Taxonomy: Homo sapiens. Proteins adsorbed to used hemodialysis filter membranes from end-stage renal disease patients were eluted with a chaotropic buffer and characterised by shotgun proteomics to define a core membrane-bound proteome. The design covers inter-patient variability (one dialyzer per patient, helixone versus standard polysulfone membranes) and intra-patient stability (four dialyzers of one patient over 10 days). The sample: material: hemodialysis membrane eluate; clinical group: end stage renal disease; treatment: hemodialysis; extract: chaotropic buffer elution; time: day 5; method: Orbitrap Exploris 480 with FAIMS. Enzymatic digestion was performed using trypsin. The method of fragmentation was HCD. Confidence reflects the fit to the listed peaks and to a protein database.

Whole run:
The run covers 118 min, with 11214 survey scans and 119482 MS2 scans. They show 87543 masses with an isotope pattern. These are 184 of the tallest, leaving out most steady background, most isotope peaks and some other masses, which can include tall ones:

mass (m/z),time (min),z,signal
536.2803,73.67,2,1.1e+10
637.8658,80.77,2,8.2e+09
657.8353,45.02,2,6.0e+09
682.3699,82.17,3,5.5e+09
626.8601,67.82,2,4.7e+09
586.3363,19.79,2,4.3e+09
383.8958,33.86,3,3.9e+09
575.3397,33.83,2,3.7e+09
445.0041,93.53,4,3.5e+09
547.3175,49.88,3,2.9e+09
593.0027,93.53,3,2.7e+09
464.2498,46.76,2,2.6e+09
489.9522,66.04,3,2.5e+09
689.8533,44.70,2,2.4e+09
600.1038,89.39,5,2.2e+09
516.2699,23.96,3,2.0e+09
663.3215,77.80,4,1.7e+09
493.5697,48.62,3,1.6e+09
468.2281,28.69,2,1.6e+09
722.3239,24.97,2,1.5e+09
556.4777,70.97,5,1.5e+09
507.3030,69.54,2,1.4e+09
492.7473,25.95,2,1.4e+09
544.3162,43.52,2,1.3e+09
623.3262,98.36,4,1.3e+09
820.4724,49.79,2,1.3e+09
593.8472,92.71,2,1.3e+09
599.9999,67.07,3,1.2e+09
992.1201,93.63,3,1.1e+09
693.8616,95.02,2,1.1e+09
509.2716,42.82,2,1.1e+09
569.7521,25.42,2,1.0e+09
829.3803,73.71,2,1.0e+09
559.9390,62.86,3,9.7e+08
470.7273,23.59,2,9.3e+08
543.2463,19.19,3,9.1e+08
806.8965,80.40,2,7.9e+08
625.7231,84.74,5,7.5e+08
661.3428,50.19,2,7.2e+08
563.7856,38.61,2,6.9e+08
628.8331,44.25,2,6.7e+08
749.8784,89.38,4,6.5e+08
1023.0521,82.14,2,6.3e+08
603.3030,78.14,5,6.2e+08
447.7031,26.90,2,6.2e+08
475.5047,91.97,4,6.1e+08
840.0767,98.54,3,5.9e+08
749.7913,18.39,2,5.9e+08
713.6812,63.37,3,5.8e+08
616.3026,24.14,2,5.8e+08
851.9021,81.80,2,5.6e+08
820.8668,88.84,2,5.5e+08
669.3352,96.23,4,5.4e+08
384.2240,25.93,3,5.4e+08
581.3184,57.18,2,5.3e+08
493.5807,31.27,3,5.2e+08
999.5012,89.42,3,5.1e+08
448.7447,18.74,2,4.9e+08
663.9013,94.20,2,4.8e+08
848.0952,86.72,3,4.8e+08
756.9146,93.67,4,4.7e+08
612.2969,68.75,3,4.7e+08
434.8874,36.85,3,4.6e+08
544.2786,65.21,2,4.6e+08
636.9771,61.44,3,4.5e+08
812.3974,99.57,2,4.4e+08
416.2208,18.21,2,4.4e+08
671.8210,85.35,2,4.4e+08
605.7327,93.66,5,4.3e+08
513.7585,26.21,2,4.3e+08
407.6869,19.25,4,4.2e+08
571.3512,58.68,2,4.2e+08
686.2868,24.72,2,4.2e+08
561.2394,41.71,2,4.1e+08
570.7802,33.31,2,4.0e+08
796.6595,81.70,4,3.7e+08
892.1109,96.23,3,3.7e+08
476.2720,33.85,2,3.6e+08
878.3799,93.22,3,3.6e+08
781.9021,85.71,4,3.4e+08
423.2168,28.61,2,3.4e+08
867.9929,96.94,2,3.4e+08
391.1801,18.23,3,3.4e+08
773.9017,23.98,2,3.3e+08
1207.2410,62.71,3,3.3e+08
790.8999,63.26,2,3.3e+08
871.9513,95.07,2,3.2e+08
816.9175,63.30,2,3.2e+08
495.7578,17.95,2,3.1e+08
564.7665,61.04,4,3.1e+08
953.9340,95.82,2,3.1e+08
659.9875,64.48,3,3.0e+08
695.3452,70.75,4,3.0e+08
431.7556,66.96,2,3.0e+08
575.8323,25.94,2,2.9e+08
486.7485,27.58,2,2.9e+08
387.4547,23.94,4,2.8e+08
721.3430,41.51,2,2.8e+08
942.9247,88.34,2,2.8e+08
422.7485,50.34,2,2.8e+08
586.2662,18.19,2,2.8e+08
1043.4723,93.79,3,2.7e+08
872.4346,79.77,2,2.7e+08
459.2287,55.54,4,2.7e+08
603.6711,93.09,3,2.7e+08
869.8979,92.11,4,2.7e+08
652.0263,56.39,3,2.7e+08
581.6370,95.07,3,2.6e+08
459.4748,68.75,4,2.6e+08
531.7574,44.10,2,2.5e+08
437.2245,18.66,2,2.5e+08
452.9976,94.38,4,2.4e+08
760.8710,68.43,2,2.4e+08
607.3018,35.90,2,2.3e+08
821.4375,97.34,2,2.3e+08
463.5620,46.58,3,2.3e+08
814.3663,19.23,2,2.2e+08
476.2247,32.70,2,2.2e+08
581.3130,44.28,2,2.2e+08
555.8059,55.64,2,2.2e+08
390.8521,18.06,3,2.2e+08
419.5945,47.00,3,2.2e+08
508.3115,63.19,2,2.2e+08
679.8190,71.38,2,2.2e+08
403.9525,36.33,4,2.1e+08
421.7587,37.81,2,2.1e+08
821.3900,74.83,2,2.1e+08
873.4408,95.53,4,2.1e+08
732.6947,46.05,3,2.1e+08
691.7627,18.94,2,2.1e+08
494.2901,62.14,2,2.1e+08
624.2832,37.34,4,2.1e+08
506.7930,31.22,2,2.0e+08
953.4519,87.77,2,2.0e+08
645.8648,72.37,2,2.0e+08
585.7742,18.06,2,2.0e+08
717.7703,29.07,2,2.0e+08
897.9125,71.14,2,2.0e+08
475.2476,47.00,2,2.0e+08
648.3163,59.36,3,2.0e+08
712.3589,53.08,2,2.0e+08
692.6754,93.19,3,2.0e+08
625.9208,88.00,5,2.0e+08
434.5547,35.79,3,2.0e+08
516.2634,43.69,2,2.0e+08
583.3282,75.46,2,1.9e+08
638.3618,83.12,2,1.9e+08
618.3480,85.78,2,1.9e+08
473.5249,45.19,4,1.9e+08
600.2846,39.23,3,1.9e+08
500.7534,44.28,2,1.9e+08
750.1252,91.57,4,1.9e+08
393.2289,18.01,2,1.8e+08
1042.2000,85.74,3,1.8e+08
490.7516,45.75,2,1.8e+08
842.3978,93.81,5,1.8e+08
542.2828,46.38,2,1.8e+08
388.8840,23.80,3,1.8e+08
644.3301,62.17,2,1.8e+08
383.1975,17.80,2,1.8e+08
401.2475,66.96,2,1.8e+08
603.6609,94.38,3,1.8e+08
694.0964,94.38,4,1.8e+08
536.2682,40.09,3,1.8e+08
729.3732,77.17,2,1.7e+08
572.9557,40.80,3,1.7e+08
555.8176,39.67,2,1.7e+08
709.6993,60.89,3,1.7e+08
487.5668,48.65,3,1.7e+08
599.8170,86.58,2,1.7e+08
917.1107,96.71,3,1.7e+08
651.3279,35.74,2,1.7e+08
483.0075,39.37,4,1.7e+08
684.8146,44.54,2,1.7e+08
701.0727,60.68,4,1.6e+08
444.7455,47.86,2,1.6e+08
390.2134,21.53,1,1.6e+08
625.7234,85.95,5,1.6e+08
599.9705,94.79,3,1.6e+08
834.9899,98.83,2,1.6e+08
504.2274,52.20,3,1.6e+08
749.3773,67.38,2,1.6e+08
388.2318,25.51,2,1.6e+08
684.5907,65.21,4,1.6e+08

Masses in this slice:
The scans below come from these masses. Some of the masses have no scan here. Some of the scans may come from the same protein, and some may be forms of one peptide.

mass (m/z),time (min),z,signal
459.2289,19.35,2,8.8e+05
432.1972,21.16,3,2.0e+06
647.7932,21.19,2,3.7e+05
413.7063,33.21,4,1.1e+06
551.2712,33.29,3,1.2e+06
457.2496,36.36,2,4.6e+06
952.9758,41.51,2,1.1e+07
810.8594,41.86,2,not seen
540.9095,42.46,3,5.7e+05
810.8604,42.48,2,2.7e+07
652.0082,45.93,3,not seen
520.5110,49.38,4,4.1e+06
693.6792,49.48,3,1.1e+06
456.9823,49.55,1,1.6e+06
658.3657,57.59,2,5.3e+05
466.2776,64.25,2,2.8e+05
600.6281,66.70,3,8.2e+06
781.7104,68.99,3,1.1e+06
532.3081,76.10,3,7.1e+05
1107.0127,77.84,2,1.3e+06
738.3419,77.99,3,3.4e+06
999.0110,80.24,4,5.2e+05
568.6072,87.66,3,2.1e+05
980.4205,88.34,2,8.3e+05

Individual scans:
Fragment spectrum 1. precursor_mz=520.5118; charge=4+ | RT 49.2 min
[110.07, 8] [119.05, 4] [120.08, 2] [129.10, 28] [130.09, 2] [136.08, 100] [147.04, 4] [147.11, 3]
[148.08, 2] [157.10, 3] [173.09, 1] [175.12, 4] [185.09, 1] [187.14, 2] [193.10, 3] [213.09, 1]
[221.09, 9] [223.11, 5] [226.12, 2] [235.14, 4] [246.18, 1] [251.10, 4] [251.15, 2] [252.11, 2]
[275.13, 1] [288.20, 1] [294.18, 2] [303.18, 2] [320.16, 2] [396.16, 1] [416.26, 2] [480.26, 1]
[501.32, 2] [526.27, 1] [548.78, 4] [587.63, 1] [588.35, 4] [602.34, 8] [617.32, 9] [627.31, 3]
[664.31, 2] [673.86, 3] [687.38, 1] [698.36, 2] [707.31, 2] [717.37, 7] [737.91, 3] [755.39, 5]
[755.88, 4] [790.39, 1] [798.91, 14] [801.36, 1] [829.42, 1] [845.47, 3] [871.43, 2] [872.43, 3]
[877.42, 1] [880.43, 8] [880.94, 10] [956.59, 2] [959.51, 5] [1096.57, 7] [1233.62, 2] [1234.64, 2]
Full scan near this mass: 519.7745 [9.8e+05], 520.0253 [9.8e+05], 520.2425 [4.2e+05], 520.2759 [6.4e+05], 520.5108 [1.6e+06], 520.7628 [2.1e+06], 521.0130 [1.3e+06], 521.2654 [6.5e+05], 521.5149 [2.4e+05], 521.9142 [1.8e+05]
Candidates: {"YGVYSYIHHNKDWIQR": "near certain"}
Source protein: Mannan-binding lectin serine protease 1 (MASP1, P48740)
Assigned peaks:
ion	m/z
immonium H	110.07
internal GV-CO	129.10
immonium Y	136.08
internal GV	157.10
y1	175.12
a2	193.10
b2	221.09
internal YS-CO	223.11
internal YS	251.10
internal IH	251.15
internal HN	252.11
internal HH	275.13
y2	303.18
b3	320.16
y3	416.26
y7++	480.26
y8++	548.78
y4	602.34
y9++	617.32
y10++	673.86
y5	717.37
y11++	755.39
y12-NH3++	790.39
y12++	798.91
y6	845.47
y13-H2O++	871.43
y13++	880.43
y13++ isotope	880.94
y7	959.51
y8	1096.57
y9	1233.62

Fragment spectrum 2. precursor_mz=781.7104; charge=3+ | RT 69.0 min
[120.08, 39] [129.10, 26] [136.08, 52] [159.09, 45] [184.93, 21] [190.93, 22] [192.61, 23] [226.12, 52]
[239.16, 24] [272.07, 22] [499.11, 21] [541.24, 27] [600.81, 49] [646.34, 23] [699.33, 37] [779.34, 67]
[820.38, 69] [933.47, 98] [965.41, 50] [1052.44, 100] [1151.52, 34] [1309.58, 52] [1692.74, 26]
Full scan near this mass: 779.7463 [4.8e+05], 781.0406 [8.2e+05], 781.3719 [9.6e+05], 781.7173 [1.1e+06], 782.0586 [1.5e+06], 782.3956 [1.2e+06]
Candidates: {"ERGQWYLVGTVSWGDDC[+57.0215]GKK selected as M+2": "very likely"}
Source protein: Mannan-binding lectin serine protease 1 (MASP1, P48740)
Assigned peaks:
ion	m/z
y1-H2O	129.10
immonium Y	136.08
immonium W	159.09
y7	779.34
b6	820.38
b7	933.47
y8	965.41
y9	1052.44
y10	1151.52
y12	1309.58

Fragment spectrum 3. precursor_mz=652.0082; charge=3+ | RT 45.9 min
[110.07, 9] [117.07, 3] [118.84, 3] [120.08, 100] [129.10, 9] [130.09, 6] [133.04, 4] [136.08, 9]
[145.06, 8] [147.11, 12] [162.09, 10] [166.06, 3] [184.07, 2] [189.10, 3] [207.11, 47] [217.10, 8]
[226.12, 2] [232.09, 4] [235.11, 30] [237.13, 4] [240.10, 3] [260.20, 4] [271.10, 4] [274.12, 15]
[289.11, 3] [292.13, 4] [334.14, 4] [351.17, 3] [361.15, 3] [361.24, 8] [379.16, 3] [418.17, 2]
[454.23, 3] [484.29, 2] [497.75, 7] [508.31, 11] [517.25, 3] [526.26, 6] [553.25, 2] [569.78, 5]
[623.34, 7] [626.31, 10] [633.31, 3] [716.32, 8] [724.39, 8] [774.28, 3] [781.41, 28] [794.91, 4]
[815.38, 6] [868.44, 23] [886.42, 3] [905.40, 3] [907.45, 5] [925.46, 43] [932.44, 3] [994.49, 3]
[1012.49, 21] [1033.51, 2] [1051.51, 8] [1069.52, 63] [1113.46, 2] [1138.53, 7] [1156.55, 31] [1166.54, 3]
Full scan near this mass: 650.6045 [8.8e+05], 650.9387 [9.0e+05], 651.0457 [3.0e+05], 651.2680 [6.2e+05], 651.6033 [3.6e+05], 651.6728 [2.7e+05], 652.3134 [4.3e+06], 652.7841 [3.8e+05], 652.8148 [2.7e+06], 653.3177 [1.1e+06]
Candidates: no reliable match

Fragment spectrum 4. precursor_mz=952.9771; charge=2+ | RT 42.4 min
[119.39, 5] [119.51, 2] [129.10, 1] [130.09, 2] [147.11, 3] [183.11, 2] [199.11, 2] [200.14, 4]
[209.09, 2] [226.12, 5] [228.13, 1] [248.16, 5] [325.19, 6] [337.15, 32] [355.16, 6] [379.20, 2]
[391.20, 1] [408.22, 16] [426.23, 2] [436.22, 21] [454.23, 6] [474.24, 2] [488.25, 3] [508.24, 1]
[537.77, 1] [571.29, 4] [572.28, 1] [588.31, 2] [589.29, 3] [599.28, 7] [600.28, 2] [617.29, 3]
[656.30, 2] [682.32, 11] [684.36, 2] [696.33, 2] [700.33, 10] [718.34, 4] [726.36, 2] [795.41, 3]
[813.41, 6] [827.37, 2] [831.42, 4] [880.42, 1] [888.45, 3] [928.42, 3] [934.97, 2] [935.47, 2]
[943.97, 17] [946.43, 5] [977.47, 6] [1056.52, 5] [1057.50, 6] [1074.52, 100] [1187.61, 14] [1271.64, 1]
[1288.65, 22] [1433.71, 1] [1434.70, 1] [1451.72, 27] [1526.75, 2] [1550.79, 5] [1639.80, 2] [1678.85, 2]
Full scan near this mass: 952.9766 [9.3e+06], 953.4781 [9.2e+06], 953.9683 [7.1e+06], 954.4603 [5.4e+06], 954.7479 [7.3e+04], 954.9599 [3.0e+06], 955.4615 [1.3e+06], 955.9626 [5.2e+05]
Candidates: {"EPQVYTLPPSREEMTK": "near certain"}
Source protein: Immunoglobulin heavy constant gamma 2 (IGHG2, P01859) (or a close relative)
Assigned peaks:
ion	m/z
y1-H2O	129.10
y1-NH3	130.09
y1	147.11
a2	199.11
internal QV-CO	200.14
b2-H2O	209.09
internal PQ	226.12
internal QV	228.13
y2	248.16
internal PQV	325.19
b3-H2O	337.15
b3	355.16
y3	379.20
internal QVY	391.20
a4	426.23
b4-H2O	436.22
b4	454.23
internal PQVY	488.25
y4	508.24
y9++	537.77
a5	589.29
b5-H2O	599.28
b5	617.29
internal PPSREE	696.33
b6-H2O	700.33
b6	718.34
y12++	726.36
b7-H2O	813.41
b7	831.42
y7	880.42
y15++	888.45
parent-H2O++	943.97
y8	977.47
y9-H2O	1056.52
y9-NH3	1057.50
y9	1074.52
y10	1187.61
y11-NH3	1271.64
y11	1288.65
y12-H2O	1433.71
y12-NH3	1434.70
y12	1451.72
b13	1526.75
y13	1550.79
b14-H2O	1639.80
y14	1678.85

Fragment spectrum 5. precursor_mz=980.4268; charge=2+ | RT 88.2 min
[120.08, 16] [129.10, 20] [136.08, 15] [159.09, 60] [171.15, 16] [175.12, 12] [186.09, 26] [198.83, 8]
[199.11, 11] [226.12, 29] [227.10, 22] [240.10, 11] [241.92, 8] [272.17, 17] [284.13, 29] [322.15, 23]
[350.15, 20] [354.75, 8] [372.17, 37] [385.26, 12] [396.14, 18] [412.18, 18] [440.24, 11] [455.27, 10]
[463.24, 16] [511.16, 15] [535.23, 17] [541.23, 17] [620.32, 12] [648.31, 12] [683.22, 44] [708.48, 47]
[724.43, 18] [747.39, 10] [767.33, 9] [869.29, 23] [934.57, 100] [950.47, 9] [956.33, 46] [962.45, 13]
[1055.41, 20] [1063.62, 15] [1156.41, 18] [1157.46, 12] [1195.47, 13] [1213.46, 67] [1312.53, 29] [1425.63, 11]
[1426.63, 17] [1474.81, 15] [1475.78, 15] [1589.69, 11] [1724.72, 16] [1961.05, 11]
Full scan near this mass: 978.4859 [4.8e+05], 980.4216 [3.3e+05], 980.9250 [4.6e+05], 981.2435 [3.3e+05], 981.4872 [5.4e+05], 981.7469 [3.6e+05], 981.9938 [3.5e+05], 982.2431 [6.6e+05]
Candidates: not identified

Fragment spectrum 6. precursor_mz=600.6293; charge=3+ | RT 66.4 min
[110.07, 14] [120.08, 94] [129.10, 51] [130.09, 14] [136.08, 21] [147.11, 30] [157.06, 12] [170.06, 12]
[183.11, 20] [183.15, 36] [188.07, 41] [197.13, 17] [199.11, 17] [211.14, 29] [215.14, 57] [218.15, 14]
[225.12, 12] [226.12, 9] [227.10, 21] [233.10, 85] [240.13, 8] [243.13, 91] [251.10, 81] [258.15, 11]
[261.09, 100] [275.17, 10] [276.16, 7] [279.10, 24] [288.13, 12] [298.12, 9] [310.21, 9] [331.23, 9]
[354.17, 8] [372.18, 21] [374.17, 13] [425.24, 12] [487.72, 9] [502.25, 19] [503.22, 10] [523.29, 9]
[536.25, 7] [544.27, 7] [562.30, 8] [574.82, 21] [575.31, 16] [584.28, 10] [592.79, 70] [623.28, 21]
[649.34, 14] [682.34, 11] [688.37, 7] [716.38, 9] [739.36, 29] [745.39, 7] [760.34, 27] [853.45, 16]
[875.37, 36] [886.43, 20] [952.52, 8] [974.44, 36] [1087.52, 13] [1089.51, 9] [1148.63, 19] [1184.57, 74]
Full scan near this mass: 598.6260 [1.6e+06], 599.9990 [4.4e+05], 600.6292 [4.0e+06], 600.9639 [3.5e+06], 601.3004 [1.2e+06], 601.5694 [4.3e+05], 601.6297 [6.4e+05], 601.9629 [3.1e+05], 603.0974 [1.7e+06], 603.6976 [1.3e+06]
Candidates: {"MEIEIPIVDHSTC[+57.0215]QK": "near certain"}
Source protein: Mannan-binding lectin serine protease 1 (MASP1, P48740)
Assigned peaks:
ion	m/z
immonium H	110.07
y1-H2O	129.10
y1-NH3	130.09
y1	147.11
a2	233.10
y2-NH3	258.15
b2	261.09
y2	275.17
internal PIV	310.21
internal EIE-H2O	354.17
internal EIE	372.18
b3	374.17
internal PIVD	425.24
y8++	487.72
b4	503.22
y4	536.25
y9++	544.27
internal PIVDH	562.30
y10-NH3++	584.28
y10++	592.79
y5	623.28
y11++	649.34
y6	760.34
y7	875.37
y8	974.44
y9	1087.52
y10	1184.57

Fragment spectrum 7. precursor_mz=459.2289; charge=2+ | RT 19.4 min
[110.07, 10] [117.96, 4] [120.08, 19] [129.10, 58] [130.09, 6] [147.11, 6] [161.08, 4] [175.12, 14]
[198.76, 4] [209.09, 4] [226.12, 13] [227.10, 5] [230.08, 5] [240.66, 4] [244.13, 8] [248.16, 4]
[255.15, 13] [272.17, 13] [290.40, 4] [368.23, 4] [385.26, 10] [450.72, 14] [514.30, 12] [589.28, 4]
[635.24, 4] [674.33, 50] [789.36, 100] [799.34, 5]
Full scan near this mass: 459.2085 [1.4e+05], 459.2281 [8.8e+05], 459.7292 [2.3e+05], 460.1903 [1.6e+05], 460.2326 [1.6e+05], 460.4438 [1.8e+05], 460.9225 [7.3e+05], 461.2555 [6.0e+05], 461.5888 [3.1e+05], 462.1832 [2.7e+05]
Candidates: {"KDC[+57.0215]ELPR": "near certain"}
Source protein: Complement factor I (CFI, P05156)
Assigned peaks:
ion	m/z
y1	175.12
b2-NH3	227.10
b2	244.13
y2-NH3	255.15
y2	272.17
y3-NH3	368.23
y3	385.26
parent-NH3++	450.72
y4	514.30
y5	674.33
y6	789.36

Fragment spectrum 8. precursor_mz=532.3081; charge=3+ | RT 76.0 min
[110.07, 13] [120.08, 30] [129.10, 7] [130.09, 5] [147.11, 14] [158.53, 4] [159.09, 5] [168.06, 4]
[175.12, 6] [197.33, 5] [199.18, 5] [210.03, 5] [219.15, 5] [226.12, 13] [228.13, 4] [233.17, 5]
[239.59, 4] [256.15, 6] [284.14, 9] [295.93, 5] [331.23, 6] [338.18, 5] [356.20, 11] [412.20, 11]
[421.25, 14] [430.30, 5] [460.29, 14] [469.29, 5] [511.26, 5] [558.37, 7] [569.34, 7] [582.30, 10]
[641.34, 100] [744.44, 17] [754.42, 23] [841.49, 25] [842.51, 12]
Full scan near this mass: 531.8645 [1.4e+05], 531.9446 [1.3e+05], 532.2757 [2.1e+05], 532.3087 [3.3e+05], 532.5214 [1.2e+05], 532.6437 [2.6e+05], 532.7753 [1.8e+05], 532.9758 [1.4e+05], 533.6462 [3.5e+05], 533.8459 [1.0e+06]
Candidates: {"RAQLGDLPWQVAIK": "near certain"}
Source protein: Complement factor I (CFI, P05156)
Assigned peaks:
ion	m/z
y1-H2O	129.10
y1-NH3	130.09
y1	147.11
immonium W	159.09
internal QV	228.13
internal PW-CO	256.15
internal PW	284.14
y3	331.23
b3	356.20
internal PWQ	412.20
y7++	421.25
y4	430.30
b4	469.29
internal PWQV	511.26
y5	558.37
internal PWQVA	582.30
b6	641.34
y6	744.44
b7	754.42
y7	841.49

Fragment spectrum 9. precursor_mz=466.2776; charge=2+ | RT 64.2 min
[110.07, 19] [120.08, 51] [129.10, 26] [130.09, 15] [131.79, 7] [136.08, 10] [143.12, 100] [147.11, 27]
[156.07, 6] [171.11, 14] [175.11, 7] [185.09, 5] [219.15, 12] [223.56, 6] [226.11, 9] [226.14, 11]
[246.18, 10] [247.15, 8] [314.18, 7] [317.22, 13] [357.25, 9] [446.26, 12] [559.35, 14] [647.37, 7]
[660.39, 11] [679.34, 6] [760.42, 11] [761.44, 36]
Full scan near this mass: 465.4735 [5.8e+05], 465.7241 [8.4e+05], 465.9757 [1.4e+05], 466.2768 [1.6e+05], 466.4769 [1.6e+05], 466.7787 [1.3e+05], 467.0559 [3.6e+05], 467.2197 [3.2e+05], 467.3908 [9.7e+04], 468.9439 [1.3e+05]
Candidates: {"GITTIEAVK": "near certain"}
Source protein: Isoform 2 of Tropomyosin alpha-3 chain (TPM3, P06753-2) (or a close relative)
Assigned peaks:
ion	m/z
y1-H2O	129.10
y1-NH3	130.09
a2	143.12
y1	147.11
b2	171.11
y2	246.18
y3	317.22
y4	446.26
y5	559.35
y6	660.39
y7	761.44

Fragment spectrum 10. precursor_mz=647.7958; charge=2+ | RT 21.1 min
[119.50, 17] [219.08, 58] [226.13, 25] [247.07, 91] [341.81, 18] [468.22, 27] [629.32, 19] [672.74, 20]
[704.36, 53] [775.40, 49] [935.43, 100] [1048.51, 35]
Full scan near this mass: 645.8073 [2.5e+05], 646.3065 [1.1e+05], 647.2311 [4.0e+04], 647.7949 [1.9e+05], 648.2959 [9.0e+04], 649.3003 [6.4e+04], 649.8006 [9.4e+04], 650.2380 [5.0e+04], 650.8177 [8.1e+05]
Candidates: {"DMIC[+57.0215]AGEKEGGK": "very likely"}
Source protein: Mannan-binding lectin serine protease 1 (MASP1, P48740)
Assigned peaks:
ion	m/z
a2	219.08
b2	247.07
y9++	468.22
y6-H2O	629.32
y7	704.36
y8	775.40
y9	935.43
y10	1048.51

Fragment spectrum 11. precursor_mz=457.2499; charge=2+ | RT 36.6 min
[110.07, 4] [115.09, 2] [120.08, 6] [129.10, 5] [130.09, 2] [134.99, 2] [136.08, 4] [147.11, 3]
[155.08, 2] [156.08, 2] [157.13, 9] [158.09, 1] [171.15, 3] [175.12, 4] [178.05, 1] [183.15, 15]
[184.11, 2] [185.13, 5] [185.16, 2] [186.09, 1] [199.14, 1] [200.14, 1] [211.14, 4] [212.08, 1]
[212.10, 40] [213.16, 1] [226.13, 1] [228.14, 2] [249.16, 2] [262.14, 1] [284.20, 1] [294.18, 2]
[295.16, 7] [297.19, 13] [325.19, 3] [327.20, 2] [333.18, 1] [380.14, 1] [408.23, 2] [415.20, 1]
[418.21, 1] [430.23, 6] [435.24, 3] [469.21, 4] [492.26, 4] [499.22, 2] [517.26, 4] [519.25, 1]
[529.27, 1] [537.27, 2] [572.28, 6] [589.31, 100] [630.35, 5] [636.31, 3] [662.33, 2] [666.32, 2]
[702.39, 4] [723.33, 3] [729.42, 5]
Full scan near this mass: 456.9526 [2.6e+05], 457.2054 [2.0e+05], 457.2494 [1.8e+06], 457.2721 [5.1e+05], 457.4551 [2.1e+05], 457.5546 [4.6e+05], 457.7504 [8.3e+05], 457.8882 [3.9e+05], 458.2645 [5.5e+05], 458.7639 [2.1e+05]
Candidates: {"GGPLPGPYR": "near certain"}
Source protein: Carbonic anhydrase 3 (CA3, P07451)
Assigned peaks:
ion	m/z
immonium Y	136.08
internal GP	155.08
y1-NH3	158.09
y1	175.12
internal PL-CO	183.15
a3	184.11
internal PL	211.14
b3	212.10
y5++	295.16
a4	297.19
b4	325.19
internal PGPY	415.20
y3-NH3	418.21
y3	435.24
y4	492.26
y5-NH3	572.28
y5	589.31
y6	702.39

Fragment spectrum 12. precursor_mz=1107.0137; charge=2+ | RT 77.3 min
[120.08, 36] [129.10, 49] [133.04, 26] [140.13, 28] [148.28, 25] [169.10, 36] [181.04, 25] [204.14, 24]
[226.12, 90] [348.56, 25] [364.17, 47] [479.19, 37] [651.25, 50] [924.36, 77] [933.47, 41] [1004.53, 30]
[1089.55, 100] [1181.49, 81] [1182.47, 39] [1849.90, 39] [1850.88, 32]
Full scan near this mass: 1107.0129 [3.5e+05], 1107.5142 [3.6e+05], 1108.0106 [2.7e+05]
Candidates: {"ERGQWYLVGTVSWGDDC[+57.0215]GK": "very likely"}
Source protein: Mannan-binding lectin serine protease 1 (MASP1, P48740)
Assigned peaks:
ion	m/z
y1-H2O	129.10
y2	204.14
y3	364.17
y4	479.19
y6	651.25
y8	924.36
b7	933.47
b9	1089.55
y11	1181.49

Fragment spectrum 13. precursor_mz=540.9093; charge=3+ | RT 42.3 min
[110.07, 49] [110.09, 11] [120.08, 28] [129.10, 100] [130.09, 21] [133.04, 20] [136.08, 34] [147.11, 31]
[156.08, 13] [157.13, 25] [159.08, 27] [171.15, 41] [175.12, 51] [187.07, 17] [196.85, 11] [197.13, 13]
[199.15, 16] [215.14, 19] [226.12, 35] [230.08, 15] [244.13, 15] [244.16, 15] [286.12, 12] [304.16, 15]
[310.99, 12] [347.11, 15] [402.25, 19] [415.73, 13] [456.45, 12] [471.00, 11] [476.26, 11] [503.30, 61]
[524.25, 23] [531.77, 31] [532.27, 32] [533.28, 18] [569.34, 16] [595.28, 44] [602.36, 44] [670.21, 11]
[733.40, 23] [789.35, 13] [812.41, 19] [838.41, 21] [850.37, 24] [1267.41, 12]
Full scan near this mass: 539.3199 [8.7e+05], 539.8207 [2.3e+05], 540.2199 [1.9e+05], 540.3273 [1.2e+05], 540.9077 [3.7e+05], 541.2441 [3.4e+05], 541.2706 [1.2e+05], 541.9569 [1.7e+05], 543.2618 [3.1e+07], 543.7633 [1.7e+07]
Candidates: {"DAC[+57.0215]AGDSGGPMVTLNR": "near certain"}
Source protein: Mannan-binding lectin serine protease 1 (MASP1, P48740)
Assigned peaks:
ion	m/z
immonium C(cam)	133.04
a2	159.08
y1	175.12
b2	187.07
internal GPM	286.12
b3	347.11
y3	402.25
y7++	415.73
y4	503.30
y5	602.36
y6	733.40

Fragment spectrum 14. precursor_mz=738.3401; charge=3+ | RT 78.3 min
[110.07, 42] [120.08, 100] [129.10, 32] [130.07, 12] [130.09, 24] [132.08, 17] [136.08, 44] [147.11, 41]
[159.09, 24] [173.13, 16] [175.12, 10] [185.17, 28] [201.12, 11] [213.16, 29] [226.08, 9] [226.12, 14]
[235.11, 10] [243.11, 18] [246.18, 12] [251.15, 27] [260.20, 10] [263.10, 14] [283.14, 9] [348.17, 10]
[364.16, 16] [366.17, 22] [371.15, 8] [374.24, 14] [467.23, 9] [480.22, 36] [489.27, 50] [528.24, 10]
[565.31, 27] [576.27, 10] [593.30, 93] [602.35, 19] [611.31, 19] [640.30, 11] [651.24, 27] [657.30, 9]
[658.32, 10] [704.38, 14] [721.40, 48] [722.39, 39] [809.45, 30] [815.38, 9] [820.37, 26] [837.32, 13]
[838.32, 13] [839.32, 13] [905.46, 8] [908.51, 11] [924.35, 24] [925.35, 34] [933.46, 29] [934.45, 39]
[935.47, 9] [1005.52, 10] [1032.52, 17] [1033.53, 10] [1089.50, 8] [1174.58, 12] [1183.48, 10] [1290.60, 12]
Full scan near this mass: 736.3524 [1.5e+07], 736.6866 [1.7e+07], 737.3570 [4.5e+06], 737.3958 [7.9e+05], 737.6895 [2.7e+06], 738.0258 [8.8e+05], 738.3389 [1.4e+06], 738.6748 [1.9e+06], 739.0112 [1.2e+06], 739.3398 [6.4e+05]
Same neutral mass as scan 12, at another charge. Recurring here: scan 12's b7, y3, y6 and y8.
Candidates: {"ERGQWYLVGTVSWGDDC[+57.0215]GK": "near certain"}
Source protein: Mannan-binding lectin serine protease 1 (MASP1, P48740)
Assigned peaks:
ion	m/z
y1-H2O	129.10
y1-NH3	130.09
immonium Y	136.08
y1	147.11
immonium W	159.09
y3	364.16
b7++	467.23
y6	651.24
b5	657.30
b6	820.37
y7	837.32
y7 isotope	838.32
y7 2nd isotope	839.32
a7	905.46
y8	924.35
b7	933.46
b8	1032.52

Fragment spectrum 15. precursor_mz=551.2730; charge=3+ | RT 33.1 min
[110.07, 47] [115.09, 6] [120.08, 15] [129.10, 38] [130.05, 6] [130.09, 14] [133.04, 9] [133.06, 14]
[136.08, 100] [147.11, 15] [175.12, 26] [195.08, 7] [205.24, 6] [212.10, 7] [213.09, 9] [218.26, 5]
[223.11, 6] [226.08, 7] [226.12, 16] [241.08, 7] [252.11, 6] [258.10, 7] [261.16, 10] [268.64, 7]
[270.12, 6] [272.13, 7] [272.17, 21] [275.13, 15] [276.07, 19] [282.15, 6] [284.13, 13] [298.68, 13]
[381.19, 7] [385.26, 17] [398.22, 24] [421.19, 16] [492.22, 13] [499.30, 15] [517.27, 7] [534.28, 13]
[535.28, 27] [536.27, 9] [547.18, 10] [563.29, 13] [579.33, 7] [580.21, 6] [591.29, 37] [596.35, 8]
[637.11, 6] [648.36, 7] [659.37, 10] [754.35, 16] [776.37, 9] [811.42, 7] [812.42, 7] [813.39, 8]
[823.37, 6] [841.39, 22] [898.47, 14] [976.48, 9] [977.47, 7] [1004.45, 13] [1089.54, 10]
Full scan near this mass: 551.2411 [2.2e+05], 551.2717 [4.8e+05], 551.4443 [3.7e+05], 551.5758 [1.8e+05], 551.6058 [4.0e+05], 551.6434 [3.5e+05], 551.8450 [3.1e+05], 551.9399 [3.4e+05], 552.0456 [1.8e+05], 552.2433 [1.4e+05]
Candidates: {"DRYGVYSYIHHNK": "near certain"}
Source protein: Mannan-binding lectin serine protease 1 (MASP1, P48740)
Assigned peaks:
ion	m/z
immonium H	110.07
y1-H2O	129.10
y1-NH3	130.09
immonium Y	136.08
y1	147.11
internal HN	252.11
y2	261.16
b2	272.13
internal HH	275.13
y3-NH3	381.19
y3	398.22
b4	492.22
y4-H2O	517.27
y4	535.28
a5	563.29
b5	591.29
y5	648.36
b6	754.35
y6	811.42
y6 isotope	812.42
a7	813.39
b7-H2O	823.37
b7	841.39
y7	898.47
b8	1004.45

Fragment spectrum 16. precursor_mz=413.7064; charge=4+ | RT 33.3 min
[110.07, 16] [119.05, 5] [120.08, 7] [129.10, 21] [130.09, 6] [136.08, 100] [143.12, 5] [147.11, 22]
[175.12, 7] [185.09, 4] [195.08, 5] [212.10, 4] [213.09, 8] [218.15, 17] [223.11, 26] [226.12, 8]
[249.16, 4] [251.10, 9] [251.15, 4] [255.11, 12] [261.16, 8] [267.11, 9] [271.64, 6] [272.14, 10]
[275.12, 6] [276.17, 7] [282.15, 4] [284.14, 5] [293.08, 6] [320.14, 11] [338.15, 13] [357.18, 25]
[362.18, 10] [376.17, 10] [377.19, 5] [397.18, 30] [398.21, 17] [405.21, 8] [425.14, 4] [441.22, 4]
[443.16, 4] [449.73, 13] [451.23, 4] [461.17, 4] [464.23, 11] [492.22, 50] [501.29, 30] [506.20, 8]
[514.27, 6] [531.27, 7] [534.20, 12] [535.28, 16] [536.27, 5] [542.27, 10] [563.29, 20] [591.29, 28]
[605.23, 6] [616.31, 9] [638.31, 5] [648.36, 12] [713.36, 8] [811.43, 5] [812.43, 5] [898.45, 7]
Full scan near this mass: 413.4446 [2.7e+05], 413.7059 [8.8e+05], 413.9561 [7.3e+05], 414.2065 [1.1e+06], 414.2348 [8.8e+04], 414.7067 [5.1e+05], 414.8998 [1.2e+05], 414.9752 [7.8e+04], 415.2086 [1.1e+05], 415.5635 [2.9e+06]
The same neutral mass as scan 15, at another charge and at about the same time. Shared peaks include that scan's b4, b5, y1, y2, y3, y4, y5 and y6.
Candidates: {"DRYGVYSYIHHNK": "near certain"}
Source protein: Mannan-binding lectin serine protease 1 (MASP1, P48740)
Assigned peaks:
ion	m/z
immonium H	110.07
y1-H2O	129.10
y1-NH3	130.09
immonium Y	136.08
y1	147.11
internal YS-CO	223.11
internal YS	251.10
internal IH	251.15
b2-NH3	255.11
y2	261.16
b2	272.14
internal HH	275.12
internal RYG	377.19
y3	398.21
y7-NH3++	441.22
y7++	449.73
a4	464.23
b4	492.22
y8++	531.27
y4	535.28
a5	563.29
b5	591.29
y5	648.36
y6	811.43
y7	898.45

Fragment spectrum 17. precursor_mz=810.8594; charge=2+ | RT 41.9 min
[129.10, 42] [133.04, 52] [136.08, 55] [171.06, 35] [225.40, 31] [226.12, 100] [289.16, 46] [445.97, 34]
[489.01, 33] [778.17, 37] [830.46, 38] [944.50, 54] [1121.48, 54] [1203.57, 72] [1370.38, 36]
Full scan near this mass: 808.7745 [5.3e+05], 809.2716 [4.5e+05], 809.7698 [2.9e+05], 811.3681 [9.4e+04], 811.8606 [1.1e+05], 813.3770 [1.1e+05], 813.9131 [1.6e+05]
Candidates: {"DAC[+57.0215]AGDSGGPMVTLNR": "very likely"}
Source protein: Mannan-binding lectin serine protease 1 (MASP1, P48740)
Assigned peaks:
ion	m/z
immonium C(cam)	133.04
y2	289.16
y7	830.46
y9	944.50
y12	1203.57

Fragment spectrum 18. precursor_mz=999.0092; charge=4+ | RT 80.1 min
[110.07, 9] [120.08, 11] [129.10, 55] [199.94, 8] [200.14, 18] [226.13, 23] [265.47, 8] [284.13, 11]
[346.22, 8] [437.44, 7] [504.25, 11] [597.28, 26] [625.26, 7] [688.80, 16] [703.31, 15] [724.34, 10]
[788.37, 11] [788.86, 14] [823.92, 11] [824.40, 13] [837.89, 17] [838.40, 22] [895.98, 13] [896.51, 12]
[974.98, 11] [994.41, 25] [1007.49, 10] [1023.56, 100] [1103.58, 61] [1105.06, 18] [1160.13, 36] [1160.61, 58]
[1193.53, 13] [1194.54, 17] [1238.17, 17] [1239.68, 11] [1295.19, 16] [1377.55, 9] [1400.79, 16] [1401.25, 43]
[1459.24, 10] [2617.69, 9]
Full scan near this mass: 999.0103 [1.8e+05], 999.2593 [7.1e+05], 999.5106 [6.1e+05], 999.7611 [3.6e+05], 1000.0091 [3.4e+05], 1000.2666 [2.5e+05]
Candidates: no peptide assigned

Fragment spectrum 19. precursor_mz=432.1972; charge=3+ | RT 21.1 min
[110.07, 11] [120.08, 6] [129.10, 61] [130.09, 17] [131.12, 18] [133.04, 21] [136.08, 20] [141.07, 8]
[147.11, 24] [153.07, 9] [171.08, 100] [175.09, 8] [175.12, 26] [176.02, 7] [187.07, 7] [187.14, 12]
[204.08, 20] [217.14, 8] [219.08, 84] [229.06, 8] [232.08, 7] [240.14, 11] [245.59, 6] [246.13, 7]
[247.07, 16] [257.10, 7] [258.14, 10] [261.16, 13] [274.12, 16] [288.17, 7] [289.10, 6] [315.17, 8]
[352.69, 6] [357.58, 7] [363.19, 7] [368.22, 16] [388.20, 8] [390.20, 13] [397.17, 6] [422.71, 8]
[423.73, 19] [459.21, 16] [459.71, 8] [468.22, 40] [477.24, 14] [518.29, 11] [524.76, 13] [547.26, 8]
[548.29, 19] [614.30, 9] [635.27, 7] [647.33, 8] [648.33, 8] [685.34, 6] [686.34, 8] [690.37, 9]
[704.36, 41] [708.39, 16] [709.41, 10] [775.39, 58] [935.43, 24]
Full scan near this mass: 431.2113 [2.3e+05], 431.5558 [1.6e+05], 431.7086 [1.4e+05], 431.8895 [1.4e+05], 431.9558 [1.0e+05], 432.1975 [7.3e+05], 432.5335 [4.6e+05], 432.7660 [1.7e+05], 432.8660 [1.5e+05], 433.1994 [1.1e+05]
Same neutral mass as scan 10, at another charge and at about the same time. Recurring here: scan 10's b2, y7, y8, y9 and y9++.
Candidates: {"DMIC[+57.0215]AGEKEGGK": "near certain"}
Source protein: Mannan-binding lectin serine protease 1 (MASP1, P48740)
Assigned peaks:
ion	m/z
y1-H2O	129.10
y1-NH3	130.09
immonium C(cam)	133.04
y1	147.11
internal GE	187.07
internal C[+57.0215]A-CO	204.08
a2	219.08
b2-H2O	229.06
internal C[+57.0215]A	232.08
internal EK-H2O	240.14
internal IC[+57.0215]-CO	246.13
b2	247.07
internal EK	258.14
y3	261.16
internal IC[+57.0215]	274.12
y6-H2O++	315.17
y7++	352.69
y8++	388.20
y4	390.20
y9-H2O++	459.21
y9-NH3++	459.71
y9++	468.22
y5	518.29
y10++	524.76
y6	647.33
y7-H2O	686.34
y7	704.36
y8	775.39
y9	935.43

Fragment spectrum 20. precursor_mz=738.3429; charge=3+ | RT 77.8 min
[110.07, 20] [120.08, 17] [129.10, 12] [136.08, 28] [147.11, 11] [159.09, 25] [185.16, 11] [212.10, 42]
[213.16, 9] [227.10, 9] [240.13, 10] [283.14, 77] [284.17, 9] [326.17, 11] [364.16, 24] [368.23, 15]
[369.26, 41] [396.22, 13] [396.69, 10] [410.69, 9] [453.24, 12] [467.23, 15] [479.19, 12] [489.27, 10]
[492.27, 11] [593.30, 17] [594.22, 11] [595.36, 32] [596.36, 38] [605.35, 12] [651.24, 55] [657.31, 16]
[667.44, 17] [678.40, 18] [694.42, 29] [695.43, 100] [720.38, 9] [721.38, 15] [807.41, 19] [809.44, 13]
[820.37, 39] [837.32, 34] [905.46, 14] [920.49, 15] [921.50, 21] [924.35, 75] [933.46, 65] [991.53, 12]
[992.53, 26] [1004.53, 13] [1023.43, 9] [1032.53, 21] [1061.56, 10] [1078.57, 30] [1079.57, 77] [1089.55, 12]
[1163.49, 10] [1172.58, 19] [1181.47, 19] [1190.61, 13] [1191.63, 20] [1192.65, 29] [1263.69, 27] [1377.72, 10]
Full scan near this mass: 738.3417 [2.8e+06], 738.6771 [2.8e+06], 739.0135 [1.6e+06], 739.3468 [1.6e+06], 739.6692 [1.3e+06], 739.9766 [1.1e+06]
The same neutral mass as scan 12, at another charge. Shared peaks include scan 12's b7, b9, y3, y4, y6, y8 and y11.
Candidates: {"ERGQWYLVGTVSWGDDC[+57.0215]GK": "near certain"}
Source protein: Mannan-binding lectin serine protease 1 (MASP1, P48740)
Assigned peaks:
ion	m/z
y1-H2O	129.10
immonium Y	136.08
y1	147.11
immonium W	159.09
y3	364.16
b6++	410.69
b7++	467.23
y4	479.19
y5	594.22
y6	651.24
b5	657.31
b6	820.37
y7	837.32
a7	905.46
y8	924.35
b7	933.46
a8	1004.53
y9	1023.43
b8	1032.53
a9	1061.56
b9	1089.55
y11-H2O	1163.49
b10-H2O	1172.58
y11	1181.47
b10	1190.61

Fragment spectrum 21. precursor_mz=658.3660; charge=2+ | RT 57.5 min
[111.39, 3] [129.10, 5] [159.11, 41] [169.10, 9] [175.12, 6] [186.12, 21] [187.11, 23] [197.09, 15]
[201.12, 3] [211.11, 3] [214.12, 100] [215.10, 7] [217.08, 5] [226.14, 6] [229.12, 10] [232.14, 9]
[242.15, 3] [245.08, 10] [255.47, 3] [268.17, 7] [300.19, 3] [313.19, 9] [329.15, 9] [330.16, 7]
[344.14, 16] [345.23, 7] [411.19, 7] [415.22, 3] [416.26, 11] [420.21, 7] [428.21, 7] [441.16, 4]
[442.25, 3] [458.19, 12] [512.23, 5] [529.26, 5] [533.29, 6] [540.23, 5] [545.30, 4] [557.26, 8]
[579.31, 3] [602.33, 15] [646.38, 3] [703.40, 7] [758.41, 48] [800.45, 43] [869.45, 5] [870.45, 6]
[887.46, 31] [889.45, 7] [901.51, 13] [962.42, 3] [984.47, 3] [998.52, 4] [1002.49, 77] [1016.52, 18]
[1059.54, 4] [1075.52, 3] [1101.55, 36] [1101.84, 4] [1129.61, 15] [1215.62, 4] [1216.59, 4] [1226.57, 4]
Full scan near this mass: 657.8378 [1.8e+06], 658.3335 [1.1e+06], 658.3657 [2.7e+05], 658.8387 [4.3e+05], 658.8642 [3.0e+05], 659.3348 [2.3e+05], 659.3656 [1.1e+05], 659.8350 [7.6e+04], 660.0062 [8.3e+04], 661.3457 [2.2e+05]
Candidates: {"SVIDTPGILSGEK": "very likely"}
Source protein: EH domain-containing protein 3 (EHD3, Q9NZN3)
Assigned peaks:
ion	m/z
y1-H2O	129.10
a2	159.11
b2-H2O	169.10
b2	187.11
internal PGI	268.17
b3	300.19
internal IDT	330.16
b4	415.22
y4	420.21
y9-H2O++	442.25
y5	533.29
y6	646.38
y7	703.40
y8	800.45
y10-H2O	998.52
y10	1016.52
y11	1129.61

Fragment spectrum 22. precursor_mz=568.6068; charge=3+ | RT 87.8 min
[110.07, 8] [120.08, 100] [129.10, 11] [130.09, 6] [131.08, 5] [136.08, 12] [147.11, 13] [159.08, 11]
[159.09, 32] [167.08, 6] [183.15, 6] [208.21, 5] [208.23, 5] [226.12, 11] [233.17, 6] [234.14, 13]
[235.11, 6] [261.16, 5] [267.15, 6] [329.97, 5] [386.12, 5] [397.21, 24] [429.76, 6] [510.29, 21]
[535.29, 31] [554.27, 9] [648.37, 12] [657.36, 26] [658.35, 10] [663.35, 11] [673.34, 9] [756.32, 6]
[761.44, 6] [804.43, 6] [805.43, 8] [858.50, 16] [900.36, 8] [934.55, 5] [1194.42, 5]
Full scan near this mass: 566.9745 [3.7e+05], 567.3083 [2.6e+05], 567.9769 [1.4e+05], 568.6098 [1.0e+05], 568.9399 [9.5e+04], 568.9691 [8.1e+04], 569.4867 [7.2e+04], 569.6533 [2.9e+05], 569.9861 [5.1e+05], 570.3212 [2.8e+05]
Candidates: {"PPMLDSDGSFFLYSK": "near certain"}
Source protein: Immunoglobulin heavy constant gamma 2 (IGHG2, P01859) (or a close relative)
Assigned peaks:
ion	m/z
immonium F	120.08
y1-H2O	129.10
y1-NH3	130.09
immonium Y	136.08
y1	147.11
internal FL-CO	233.17
y2	234.14
internal SF	235.11
internal FL	261.16
y3	397.21
y4	510.29
b5	554.27
y5	657.36
b7	756.32
y6	804.43

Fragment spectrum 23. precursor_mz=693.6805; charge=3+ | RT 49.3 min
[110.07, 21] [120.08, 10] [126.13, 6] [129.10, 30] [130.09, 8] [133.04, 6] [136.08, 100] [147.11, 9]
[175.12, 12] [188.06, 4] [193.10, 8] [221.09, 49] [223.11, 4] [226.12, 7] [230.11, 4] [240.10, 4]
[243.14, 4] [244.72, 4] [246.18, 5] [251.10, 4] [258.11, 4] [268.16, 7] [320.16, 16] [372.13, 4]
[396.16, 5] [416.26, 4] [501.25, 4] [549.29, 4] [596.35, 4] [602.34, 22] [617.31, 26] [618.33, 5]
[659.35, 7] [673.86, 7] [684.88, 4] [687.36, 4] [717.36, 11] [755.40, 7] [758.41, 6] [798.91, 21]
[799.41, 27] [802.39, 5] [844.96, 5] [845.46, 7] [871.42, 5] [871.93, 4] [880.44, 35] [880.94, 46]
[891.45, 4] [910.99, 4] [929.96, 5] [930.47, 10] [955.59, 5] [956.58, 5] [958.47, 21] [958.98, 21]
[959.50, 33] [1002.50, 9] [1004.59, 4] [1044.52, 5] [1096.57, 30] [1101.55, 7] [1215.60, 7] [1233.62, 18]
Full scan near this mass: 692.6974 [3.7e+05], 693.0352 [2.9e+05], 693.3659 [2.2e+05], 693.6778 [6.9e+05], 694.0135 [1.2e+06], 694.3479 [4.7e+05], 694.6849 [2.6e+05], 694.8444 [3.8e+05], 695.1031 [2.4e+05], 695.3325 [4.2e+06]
The same neutral mass as scan 1, in a different charge state and at about the same time. The peaks in common include that scan's y7, y8, y9, y9++, y10++, y11++, y12++ and y13++.
Candidates: {"YGVYSYIHHNKDWIQR": "near certain"}
Source protein: Mannan-binding lectin serine protease 1 (MASP1, P48740)
Assigned peaks:
ion	m/z
immonium H	110.07
immonium Y	136.08
y1	175.12
a2	193.10
b2	221.09
internal YS-CO	223.11
internal YS	251.10
b3	320.16
y3	416.26
internal SYIH	501.25
y4	602.34
y9++	617.31
y10++	673.86
y5	717.36
y11++	755.40
y12++	798.91
y12++ isotope	799.41
y6	845.46
y13-H2O++	871.42
y13-NH3++	871.93
y13++	880.44
y13++ isotope	880.94
y14++	929.96
y15++	958.47
y7	959.50
y8	1096.57
y9-H2O	1215.60
y9	1233.62

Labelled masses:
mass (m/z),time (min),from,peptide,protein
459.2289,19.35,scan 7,KDC[+57.0215]ELPR,CFI
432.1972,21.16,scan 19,DMIC[+57.0215]AGEKEGGK,MASP1
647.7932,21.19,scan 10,DMIC[+57.0215]AGEKEGGK,MASP1
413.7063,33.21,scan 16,DRYGVYSYIHHNK,MASP1
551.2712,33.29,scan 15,DRYGVYSYIHHNK,MASP1
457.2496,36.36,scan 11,GGPLPGPYR,CA3
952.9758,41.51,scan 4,EPQVYTLPPSREEMTK,IGHG2 (or a close relative)
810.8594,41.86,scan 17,DAC[+57.0215]AGDSGGPMVTLNR,MASP1
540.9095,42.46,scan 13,DAC[+57.0215]AGDSGGPMVTLNR,MASP1
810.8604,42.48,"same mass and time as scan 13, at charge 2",DAC[+57.0215]AGDSGGPMVTLNR,MASP1
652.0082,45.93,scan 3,unlabelled,-
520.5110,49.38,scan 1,YGVYSYIHHNKDWIQR,MASP1
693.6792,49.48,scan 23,YGVYSYIHHNKDWIQR,MASP1
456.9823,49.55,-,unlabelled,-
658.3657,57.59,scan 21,SVIDTPGILSGEK,EHD3
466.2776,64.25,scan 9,GITTIEAVK,TPM3 (or a close relative)
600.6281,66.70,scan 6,MEIEIPIVDHSTC[+57.0215]QK,MASP1
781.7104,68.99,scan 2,ERGQWYLVGTVSWGDDC[+57.0215]GKK selected as M+2,MASP1
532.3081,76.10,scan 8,RAQLGDLPWQVAIK,CFI
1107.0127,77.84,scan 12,ERGQWYLVGTVSWGDDC[+57.0215]GK,MASP1
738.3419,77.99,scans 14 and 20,ERGQWYLVGTVSWGDDC[+57.0215]GK,MASP1
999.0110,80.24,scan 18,unlabelled,-
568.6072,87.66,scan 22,PPMLDSDGSFFLYSK,IGHG2 (or a close relative)
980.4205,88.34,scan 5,unlabelled,-

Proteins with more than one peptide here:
- Scans 1, 2, 6, 10, 12, 13, 14, 15, 16, 17, 19, 20 and 23: 7 peptides of Mannan-binding lectin serine protease 1 (MASP1, P48740). These scans cover residues 602-616 and 628-693 of its 699 residues.
- Scans 4 and 22: 2 peptides of Immunoglobulin heavy constant gamma 2 (IGHG2, P01859). These scans cover residues 224-239 and 274-288 of its 395 residues. Each could also come from a close relative.
- Scans 7 and 8: 2 peptides of Complement factor I (CFI, P05156). These scans cover residues 345-358 and 442-448 of its 583 residues.